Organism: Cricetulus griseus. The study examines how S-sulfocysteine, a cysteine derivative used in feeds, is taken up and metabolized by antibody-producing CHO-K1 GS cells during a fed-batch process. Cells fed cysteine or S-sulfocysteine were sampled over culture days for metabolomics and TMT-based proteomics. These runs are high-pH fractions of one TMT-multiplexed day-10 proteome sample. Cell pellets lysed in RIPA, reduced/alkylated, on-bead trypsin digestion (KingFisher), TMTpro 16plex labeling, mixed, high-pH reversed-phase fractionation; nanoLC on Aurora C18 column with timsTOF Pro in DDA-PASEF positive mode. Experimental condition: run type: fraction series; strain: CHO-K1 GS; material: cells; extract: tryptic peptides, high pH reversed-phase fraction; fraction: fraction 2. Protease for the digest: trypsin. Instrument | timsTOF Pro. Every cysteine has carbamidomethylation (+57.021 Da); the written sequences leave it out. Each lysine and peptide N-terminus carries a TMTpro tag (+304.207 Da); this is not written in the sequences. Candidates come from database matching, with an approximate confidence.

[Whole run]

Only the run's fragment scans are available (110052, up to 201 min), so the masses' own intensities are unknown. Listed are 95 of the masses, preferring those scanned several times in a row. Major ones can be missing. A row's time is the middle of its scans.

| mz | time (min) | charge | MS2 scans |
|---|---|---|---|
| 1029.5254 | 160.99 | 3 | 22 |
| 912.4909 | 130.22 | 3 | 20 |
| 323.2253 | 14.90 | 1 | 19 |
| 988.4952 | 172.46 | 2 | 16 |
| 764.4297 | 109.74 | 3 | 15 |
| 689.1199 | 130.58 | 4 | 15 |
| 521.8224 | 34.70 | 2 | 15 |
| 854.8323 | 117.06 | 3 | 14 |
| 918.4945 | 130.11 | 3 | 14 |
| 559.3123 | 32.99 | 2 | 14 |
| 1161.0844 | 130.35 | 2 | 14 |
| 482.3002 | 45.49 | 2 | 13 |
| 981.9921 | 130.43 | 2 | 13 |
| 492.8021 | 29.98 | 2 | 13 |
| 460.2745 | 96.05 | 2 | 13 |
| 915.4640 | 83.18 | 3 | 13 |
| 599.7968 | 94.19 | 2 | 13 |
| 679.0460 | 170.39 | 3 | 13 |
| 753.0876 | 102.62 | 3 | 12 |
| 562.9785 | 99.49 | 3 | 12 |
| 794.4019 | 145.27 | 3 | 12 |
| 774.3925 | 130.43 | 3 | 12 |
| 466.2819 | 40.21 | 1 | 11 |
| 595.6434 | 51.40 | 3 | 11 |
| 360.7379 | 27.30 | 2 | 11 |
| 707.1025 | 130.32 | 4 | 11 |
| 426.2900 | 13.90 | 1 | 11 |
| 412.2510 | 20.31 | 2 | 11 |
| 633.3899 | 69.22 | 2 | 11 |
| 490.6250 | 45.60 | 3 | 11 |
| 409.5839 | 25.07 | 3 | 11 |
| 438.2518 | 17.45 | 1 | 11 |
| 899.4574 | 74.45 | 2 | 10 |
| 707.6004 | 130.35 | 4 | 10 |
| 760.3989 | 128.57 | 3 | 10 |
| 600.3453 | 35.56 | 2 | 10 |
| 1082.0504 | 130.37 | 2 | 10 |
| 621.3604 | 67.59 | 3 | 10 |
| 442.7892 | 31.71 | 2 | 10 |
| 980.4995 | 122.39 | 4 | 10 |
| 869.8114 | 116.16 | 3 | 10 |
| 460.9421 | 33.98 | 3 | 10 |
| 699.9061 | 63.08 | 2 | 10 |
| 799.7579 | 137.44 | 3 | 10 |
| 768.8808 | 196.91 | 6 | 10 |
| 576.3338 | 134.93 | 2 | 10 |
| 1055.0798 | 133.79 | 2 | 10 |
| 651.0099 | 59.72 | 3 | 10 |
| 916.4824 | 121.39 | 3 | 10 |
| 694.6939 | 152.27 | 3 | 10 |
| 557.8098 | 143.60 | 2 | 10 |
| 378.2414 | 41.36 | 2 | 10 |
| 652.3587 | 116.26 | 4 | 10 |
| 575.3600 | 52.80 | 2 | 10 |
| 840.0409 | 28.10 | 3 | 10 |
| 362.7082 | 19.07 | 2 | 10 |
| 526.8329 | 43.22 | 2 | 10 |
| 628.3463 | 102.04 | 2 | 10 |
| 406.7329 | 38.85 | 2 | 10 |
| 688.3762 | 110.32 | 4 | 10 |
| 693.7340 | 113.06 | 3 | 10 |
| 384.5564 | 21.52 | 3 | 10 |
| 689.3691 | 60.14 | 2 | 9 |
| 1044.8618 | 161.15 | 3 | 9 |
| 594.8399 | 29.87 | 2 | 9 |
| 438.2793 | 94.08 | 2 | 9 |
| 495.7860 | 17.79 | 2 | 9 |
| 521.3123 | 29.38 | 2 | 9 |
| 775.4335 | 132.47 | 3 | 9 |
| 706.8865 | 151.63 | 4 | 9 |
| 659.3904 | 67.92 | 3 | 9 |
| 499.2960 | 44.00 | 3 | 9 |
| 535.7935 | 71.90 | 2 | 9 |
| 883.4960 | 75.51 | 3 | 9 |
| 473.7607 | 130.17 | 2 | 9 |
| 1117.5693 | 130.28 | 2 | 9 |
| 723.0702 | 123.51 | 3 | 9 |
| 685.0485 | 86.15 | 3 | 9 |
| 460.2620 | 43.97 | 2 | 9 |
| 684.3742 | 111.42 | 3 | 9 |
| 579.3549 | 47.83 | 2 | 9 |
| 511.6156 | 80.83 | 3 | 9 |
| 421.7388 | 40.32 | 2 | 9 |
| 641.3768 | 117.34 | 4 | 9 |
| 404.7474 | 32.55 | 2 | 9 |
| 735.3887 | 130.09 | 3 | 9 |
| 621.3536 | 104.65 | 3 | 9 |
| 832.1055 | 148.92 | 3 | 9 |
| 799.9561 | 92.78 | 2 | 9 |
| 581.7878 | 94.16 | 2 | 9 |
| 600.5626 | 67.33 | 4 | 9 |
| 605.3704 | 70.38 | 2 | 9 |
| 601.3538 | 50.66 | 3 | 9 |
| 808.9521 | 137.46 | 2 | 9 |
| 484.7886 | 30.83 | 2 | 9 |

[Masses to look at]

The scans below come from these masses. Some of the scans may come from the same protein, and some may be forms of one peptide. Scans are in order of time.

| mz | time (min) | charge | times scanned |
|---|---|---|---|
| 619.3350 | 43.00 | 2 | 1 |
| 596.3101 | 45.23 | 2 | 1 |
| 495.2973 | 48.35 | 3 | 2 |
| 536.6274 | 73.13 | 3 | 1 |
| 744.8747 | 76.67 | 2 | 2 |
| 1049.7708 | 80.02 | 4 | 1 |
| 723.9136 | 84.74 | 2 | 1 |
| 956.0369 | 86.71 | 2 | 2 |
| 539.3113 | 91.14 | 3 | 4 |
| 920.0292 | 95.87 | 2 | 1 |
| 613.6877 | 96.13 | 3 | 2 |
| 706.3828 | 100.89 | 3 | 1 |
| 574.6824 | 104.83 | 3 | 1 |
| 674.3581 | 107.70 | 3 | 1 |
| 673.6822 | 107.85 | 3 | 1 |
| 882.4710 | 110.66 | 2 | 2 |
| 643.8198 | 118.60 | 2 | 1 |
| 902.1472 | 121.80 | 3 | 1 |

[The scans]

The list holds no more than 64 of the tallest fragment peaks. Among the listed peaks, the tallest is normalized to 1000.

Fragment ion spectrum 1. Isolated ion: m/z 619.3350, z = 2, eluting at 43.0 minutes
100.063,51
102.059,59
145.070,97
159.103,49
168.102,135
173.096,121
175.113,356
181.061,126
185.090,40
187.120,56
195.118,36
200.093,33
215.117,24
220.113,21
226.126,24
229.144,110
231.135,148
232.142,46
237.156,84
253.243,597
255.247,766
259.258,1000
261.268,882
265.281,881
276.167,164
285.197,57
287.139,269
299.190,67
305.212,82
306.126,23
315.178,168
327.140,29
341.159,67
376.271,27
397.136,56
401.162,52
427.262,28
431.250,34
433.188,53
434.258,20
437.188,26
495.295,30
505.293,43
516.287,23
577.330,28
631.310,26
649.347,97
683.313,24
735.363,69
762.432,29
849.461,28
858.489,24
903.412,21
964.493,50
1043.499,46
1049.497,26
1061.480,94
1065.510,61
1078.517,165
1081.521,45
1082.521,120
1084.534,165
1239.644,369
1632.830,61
Call: no confident match

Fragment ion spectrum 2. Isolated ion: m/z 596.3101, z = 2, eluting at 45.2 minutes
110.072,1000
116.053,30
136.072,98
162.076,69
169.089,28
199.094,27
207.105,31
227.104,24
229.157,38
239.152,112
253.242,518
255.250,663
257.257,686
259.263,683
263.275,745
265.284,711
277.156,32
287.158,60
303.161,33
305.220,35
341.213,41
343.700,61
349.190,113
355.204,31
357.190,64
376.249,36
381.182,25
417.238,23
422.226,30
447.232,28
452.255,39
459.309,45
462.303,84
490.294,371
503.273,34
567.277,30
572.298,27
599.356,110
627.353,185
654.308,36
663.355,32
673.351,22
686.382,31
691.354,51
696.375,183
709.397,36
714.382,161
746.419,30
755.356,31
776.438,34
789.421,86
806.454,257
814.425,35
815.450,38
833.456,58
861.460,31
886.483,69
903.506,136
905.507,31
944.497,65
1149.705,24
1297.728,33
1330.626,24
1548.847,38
Call: ANHSFTPN [high, 90%]
From: Histone-lysine N-methyltransferase SETD7 (Setd7, A0A061IIR9)
Fragment matches: immonium H (110.07), b4-NH3(2+) (349.19), b1 (376.25), b5-H2O(2+) (422.23), a2 (462.30), b2 (490.29), a3 (599.36), b3 (627.35), b4-H2O (696.38), b4 (714.38), a5 (833.46), b5 (861.46), b6-H2O (944.50)

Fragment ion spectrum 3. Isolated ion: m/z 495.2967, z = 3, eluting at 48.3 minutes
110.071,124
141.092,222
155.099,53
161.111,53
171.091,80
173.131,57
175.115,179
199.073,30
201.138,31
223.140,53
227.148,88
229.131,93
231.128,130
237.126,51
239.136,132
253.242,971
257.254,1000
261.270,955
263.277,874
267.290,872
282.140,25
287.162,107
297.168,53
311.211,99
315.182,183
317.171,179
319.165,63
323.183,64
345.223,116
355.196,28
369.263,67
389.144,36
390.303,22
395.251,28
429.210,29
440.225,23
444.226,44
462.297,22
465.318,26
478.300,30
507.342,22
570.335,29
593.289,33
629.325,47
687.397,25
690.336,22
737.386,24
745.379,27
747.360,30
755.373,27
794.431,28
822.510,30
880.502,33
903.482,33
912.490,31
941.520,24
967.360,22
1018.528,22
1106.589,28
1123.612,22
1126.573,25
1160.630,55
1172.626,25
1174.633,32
Call: KGETDIGR [high, 90%]
From: Nuclear factor of activated T cells, cytoplasmic, calcineurin dependent 1 (Nfatc1, A0A8C2LMK9)
Fragment matches: y3 (345.22), b1(2+) (369.26), b3(2+) (462.30), b5(2+) (570.34), y6 (690.34), y7 (747.36)

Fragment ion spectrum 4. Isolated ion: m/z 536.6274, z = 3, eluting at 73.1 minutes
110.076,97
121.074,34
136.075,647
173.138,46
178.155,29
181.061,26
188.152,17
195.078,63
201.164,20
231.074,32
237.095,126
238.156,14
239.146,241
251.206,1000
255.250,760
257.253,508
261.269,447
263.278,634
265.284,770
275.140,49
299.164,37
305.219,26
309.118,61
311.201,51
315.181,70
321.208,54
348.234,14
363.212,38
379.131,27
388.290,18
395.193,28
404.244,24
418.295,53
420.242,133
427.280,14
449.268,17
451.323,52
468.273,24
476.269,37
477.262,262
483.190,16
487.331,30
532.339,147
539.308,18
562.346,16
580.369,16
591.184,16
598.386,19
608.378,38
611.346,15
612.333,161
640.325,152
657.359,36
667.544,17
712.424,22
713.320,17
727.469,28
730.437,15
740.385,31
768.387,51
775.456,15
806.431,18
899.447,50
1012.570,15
Call: DGYQQNFK [very high, 99%]
From: Caprin-1 isoform X2 (Caprin1, A0A9J7JVV4)
Fragment matches: immonium Y (136.08), b1 (420.24), a2 (449.27), y1 (451.32), y5-NH3(2+) (476.27), b2 (477.26), y2 (598.39), a3 (612.33), b3 (640.33), y3 (712.42), a4 (740.39), b4 (768.39)

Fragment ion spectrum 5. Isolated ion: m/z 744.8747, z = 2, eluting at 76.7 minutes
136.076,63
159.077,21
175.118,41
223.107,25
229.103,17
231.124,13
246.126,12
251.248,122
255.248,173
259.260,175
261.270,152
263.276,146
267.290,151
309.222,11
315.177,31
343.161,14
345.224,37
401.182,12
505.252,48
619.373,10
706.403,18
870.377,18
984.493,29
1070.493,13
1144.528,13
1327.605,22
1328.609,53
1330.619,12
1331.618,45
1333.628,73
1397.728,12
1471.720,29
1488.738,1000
Call: NSLSYDCIGR [high, 90%]
From: Hydroxymethylglutaryl-CoA synthase, cytoplasmic (HMGCS1, P13704)
Fragment matches: immonium Y (136.08), y1 (175.12), y3 (345.22), y4 (505.25), b3 (619.37), b4 (706.40), y7 (870.38), b6 (984.49), y9 (1070.49), b7 (1144.53), parent (1488.74)

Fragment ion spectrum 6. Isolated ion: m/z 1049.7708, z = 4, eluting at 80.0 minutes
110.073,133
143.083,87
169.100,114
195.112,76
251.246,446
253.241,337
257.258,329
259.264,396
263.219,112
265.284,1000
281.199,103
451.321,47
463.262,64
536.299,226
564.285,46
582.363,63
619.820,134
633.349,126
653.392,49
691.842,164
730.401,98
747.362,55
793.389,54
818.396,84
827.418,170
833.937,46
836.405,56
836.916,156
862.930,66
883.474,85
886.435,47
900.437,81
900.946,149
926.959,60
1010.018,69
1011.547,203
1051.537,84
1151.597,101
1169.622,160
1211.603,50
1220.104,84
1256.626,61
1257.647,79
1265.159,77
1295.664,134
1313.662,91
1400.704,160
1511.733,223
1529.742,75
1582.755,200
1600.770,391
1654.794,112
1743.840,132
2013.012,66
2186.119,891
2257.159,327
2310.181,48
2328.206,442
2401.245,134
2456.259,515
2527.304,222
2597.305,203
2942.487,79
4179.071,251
Call: none found

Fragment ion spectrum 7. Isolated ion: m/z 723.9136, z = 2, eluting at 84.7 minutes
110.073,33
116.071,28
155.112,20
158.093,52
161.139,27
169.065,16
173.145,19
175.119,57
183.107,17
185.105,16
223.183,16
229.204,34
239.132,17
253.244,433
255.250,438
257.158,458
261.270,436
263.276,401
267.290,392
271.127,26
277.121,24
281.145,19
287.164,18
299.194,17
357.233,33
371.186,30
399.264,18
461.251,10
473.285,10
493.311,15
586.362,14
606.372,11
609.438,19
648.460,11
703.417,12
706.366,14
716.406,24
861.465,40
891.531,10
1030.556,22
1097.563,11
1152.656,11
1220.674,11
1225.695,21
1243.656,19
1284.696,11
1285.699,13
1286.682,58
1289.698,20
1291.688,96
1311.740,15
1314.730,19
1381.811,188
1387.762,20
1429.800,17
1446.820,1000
Call: LANEEIAQVR [high, 90%]
From: Transforming acidic coiled-coil-containing protein 3 isoform X2 (Tacc3, A0A9J7EZ69)
Fragment matches: y1-NH3 (158.09), y1 (175.12), y2-NH3 (257.16), y4 (473.29), y5 (586.36), b5 (861.47), parent (1446.82)

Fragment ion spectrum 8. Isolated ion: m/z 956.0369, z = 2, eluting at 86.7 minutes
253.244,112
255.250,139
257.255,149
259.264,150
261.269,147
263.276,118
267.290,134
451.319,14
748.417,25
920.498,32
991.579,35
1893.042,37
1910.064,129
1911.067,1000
Call: VTQDATPGSALDK [high, 90%]
From: Hydroxymethylglutaryl-CoA synthase, cytoplasmic (HMGCS1, P13704)
Fragment matches: y1 (451.32), b4 (748.42), b6 (920.50), y7 (991.58), parent (1911.07)

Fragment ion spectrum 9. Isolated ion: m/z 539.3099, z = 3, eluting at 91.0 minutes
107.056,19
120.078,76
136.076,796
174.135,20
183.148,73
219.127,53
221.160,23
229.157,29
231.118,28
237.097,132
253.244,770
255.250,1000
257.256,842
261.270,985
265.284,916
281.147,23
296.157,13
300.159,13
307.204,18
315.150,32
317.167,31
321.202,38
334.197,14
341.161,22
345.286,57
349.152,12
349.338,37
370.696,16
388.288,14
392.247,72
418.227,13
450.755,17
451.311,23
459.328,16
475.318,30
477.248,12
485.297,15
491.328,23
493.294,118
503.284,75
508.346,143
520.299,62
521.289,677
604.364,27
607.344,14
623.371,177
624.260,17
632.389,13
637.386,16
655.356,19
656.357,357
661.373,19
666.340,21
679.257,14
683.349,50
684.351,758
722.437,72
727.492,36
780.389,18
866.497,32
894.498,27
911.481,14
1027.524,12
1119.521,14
Call: SEYPIVDGK [very high, 98%]
From: Hydroxymethylglutaryl-CoA synthase, cytoplasmic (HMGCS1, P13704)
Fragment matches: immonium Y (136.08), b1 (392.25), y1 (451.31), a2 (493.29), b2-H2O (503.28), y2 (508.35), b2 (521.29), y3 (623.37), a3 (656.36), b3-H2O (666.34), b3 (684.35), y4 (722.44), a5 (866.50), b5 (894.50)

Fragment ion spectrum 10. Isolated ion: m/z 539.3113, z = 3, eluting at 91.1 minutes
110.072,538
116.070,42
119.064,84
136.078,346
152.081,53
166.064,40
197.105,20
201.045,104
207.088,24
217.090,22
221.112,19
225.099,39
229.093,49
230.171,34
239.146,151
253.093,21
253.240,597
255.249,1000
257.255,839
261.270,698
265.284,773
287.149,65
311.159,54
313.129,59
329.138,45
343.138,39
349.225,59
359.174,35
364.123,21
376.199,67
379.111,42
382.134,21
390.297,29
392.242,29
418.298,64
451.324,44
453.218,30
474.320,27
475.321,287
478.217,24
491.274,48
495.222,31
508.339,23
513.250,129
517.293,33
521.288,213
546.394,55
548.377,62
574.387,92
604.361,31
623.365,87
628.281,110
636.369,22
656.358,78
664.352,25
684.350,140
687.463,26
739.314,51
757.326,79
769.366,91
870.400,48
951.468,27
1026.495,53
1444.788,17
Same precursor as scan 9 and at about the same time. Recurring here: scan 9's b1, b2, b3, y2 and y3.
Call: SEYPIVDGK [low, 55%]
From: Hydroxymethylglutaryl-CoA synthase, cytoplasmic (HMGCS1, P13704), if the peptide is right
Fragment matches: immonium Y (136.08), b1 (392.24), y1 (451.32), y2 (508.34), b2 (521.29), y3 (623.37), a3 (656.36), b3 (684.35)

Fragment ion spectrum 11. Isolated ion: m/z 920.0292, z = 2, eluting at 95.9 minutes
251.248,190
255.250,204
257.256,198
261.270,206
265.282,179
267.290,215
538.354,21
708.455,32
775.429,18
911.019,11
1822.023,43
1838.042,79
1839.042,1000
Call: LNQDQLDAVSK [high, 90%]
From: Caprin-1 isoform X2 (Caprin1, A0A9J7JVV4)
Fragment matches: y2 (538.35), y4 (708.46), b4 (775.43), parent-H2O(2+) (911.02), parent (1839.04)

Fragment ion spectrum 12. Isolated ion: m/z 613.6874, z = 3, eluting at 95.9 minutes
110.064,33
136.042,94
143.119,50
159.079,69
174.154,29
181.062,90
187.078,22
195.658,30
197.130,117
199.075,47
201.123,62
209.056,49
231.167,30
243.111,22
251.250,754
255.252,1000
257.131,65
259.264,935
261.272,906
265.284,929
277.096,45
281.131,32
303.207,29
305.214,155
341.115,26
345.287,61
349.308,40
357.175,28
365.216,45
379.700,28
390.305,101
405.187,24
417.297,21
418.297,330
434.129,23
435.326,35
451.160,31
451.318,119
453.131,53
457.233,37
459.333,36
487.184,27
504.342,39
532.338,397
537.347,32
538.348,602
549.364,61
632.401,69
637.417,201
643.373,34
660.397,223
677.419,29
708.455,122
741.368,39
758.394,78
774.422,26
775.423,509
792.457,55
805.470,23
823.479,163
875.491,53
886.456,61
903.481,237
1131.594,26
The same neutral mass as scan 11, at another charge and at about the same time. Shared peaks include that scan's b4, y2 and y4.
Call: LNQDQLDAVSK [very high, 99%]
From: Caprin-1 isoform X2 (Caprin1, A0A9J7JVV4)
Fragment matches: tag ion (305.21), int. DQL (357.18), a1 (390.31), b1 (418.30), y1 (451.32), a2 (504.34), b2 (532.34), y2 (538.35), a3 (632.40), y3 (637.42), b3-NH3 (643.37), b3 (660.40), y4 (708.46), b4-NH3 (758.39), b4 (775.42), y5-H2O (805.47), y5 (823.48), a5 (875.49), b5-NH3 (886.46), b5 (903.48), b7 (1131.59)

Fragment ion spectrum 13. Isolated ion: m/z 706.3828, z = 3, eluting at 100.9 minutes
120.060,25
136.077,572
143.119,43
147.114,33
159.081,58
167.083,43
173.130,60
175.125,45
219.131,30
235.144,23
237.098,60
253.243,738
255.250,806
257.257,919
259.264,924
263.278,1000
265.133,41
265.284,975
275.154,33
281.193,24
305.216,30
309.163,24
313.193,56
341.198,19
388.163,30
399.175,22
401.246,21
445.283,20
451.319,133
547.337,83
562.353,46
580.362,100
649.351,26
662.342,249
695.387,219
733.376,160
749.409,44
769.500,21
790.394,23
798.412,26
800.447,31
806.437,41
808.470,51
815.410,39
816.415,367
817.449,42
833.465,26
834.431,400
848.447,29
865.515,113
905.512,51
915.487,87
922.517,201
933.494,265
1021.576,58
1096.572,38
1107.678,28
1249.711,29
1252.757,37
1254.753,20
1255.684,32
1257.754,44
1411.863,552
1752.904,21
Call: NQDATVYVGGLDEK [very high, 99%]
From: Splicing factor 3B subunit 4 (Sf3b4, G3H2U6)
Fragment matches: immonium Y (136.08), tag ion (305.22), y1 (451.32), y2-H2O (562.35), y2 (580.36), b3 (662.34), y3 (695.39), b4 (733.38), y4 (808.47), b5-H2O (816.42), b5 (834.43), b6-H2O (915.49), y6 (922.52), b6 (933.49), y7 (1021.58), b7 (1096.57)

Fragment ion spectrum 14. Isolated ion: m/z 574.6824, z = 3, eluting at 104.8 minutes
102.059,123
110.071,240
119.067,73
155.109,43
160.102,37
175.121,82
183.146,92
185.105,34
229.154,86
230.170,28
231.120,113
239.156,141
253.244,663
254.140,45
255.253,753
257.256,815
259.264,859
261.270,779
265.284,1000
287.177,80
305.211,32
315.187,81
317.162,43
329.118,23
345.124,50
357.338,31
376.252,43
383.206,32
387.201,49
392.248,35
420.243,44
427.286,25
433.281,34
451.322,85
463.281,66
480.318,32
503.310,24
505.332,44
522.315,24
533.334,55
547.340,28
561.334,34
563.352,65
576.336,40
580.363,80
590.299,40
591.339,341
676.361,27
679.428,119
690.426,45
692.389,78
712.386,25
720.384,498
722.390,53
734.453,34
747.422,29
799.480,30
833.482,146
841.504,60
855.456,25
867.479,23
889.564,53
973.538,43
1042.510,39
Call: SAQELPLVEK [very high, 99%]
From: Nuclear factor of activated T cells, cytoplasmic, calcineurin dependent 1 (Nfatc1, A0A8C2LMK9)
Fragment matches: b1 (392.25), y1 (451.32), b2 (463.28), a3 (563.35), y2 (580.36), b3 (591.34), y3 (679.43), a4 (692.39), b4 (720.38), b5 (833.48), y5 (889.56)

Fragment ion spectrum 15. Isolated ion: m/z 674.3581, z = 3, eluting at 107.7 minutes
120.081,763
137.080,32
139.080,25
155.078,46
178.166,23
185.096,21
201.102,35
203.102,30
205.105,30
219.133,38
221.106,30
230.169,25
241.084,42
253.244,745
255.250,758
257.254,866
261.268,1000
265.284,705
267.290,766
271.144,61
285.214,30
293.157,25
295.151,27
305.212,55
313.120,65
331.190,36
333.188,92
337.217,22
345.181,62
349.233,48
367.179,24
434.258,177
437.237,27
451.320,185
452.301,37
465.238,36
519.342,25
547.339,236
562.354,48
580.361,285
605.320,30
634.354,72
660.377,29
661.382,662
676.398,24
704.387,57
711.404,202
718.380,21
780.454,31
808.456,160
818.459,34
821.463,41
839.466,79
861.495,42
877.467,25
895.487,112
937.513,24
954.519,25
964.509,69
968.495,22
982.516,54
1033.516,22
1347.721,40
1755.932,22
Call: ELNFSSAEQMEK [very high, 99%]
From: Retinal rod rhodopsin-sensitive cGMP 3',5'-cyclic phosphodiesterase subunit delta (Pde6d, A0A8C2N2N9)
Fragment matches: immonium F (120.08), tag ion (305.21), b1 (434.26), y1 (451.32), a2 (519.34), b2 (547.34), y2-H2O (562.35), y2 (580.36), b3 (661.38), y3 (711.40), a4 (780.45), b4 (808.46), y4-H2O (821.46), y4 (839.47), b5-H2O (877.47), b5 (895.49), a6 (954.52), b6-H2O (964.51), y5 (968.50), b6 (982.52)

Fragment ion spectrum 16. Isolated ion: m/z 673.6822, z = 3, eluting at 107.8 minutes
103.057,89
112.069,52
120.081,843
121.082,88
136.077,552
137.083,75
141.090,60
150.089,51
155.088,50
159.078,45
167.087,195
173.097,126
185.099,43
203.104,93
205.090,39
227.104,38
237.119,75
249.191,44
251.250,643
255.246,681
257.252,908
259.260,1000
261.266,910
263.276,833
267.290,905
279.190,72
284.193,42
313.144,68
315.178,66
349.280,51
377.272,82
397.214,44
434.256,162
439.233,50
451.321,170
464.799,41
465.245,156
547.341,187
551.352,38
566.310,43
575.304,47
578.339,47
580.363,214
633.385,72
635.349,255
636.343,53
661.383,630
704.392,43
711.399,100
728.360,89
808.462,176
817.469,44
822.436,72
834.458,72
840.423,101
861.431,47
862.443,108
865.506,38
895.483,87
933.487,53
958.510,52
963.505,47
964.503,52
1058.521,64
Call: ELNFSS[-18.0106]AEQM[+15.9949]EK [low, 50%]; else ELNFSSAE[-18.0106]QM[+15.9949]EK [very low, 30%]; else ELNFS[-18.0106]SAEQM[+15.9949]EK [very low, 5%]
From: Retinal rod rhodopsin-sensitive cGMP 3',5'-cyclic phosphodiesterase subunit delta (Pde6d, A0A8C2N2N9)
Fragment matches under the best match: immonium F (120.08), b1 (434.26), y1 (451.32), b2 (547.34), y2 (580.36), a3 (633.39), b3 (661.38), b5 (895.48), b6 (964.50)

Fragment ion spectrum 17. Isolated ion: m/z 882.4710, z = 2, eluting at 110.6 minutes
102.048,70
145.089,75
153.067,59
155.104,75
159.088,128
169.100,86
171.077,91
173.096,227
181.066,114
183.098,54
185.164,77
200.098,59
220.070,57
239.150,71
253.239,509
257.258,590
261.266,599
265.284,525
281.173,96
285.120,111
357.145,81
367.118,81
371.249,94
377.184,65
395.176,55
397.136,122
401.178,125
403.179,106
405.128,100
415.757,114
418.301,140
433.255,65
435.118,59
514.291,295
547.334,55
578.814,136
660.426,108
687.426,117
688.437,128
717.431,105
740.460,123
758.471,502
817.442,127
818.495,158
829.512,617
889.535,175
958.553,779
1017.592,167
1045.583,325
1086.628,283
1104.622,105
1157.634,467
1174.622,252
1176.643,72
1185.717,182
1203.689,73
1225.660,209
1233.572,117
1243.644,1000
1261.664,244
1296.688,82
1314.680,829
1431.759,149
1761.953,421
Call: LPATAAESESAVISN [very high, 99%]
From: Hydroxymethylglutaryl-CoA synthase, cytoplasmic (HMGCS1, P13704)
Fragment matches: b1 (418.30), b4 (687.43), b5-H2O (740.46), b5 (758.47), b6 (829.51), b7 (958.55), a8 (1017.59), b8 (1045.58), b9 (1174.62), b10-H2O (1243.64), b10 (1261.66), b11-H2O (1314.68), b12 (1431.76)

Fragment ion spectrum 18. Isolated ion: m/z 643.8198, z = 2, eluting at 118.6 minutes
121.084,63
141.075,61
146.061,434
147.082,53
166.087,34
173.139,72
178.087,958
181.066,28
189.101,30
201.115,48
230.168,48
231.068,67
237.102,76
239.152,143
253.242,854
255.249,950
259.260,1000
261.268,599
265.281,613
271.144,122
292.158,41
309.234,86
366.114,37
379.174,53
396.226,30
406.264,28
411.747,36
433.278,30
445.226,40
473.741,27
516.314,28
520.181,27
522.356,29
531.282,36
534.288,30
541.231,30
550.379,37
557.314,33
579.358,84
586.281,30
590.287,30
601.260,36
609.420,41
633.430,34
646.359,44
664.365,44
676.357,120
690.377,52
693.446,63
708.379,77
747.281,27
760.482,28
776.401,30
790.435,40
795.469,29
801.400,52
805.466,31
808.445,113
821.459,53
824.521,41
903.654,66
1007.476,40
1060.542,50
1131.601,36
Call: no peptide assigned

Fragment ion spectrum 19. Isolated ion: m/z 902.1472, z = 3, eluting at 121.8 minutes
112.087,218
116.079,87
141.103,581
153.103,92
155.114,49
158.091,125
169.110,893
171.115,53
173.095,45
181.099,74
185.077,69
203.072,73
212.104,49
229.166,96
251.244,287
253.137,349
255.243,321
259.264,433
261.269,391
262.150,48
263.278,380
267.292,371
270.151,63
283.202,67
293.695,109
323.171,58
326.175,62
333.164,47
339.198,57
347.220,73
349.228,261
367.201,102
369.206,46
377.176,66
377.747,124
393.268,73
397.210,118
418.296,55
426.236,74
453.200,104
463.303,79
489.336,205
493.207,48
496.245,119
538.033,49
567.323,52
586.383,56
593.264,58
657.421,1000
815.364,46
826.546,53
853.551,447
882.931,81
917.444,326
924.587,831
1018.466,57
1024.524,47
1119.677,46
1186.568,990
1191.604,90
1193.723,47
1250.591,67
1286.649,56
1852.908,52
Call: IAPAPVAPATPEVPATPNITDDSR [high, 90%]
From: Interactor of little elongation complex ELL subunit 2 (Ice2, A0A8C2MAX7)
Fragment matches: immonium R-NH3 (112.09), y1-NH3 (158.09), y2 (262.15), y3 (377.18), int. EVPA (397.21), b1 (418.30), int. TPNI (426.24), b2 (489.34), b3 (586.38), y5 (593.26), b4 (657.42), b6 (853.55), y8 (917.44), b7 (924.59), y9 (1018.47), y20(2+) (1024.52), y11 (1186.57), b10 (1193.72)

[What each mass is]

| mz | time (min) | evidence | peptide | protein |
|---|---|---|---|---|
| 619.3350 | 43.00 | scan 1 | not assigned | - |
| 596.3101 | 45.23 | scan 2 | ANHSFTPN | Setd7 |
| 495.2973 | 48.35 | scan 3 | KGETDIGR | Nfatc1 |
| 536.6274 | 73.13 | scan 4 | DGYQQNFK | Caprin1 |
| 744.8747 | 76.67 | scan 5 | NSLSYDCIGR | HMGCS1 |
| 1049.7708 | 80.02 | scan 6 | not assigned | - |
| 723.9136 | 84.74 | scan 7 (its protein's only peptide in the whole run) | LANEEIAQVR | Tacc3 (rests on one peptide) |
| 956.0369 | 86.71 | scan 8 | VTQDATPGSALDK | HMGCS1 |
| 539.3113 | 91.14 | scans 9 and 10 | SEYPIVDGK | HMGCS1 |
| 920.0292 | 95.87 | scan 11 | LNQDQLDAVSK | Caprin1 |
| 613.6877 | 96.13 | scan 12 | LNQDQLDAVSK | Caprin1 |
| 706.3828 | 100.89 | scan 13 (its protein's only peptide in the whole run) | NQDATVYVGGLDEK | Sf3b4 (rests on one peptide) |
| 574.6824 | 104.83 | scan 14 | SAQELPLVEK | Nfatc1 |
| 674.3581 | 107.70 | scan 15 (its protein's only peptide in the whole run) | ELNFSSAEQMEK | Pde6d (rests on one peptide) |
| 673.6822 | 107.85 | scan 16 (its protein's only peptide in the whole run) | ELNFSS[-18.0106]AEQM[+15.9949]EK (site uncertain) | Pde6d (rests on one peptide) |
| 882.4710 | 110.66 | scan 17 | LPATAAESESAVISN | HMGCS1 |
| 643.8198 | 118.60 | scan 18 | not assigned | - |
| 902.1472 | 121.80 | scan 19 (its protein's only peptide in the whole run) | IAPAPVAPATPEVPATPNITDDSR | Ice2 (rests on one peptide) |

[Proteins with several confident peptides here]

- Scans 3 and 14: 2 peptides of Nuclear factor of activated T cells, cytoplasmic, calcineurin dependent 1 (Nfatc1, A0A8C2LMK9). These scans cover residues 548-555 and 591-600 of its 938 residues.
- Scans 4, 11 and 12: 2 peptides of Caprin-1 isoform X2 (Caprin1, A0A9J7JVV4). These scans cover residues 86-96 and 666-673 of its 707 residues.
- Scans 5, 8, 9 and 17: 4 peptides of Hydroxymethylglutaryl-CoA synthase, cytoplasmic (HMGCS1, P13704). These scans cover residues 80-89, 211-219, 388-400 and 503-517 of its 520 residues. Scan 10 may belong here too.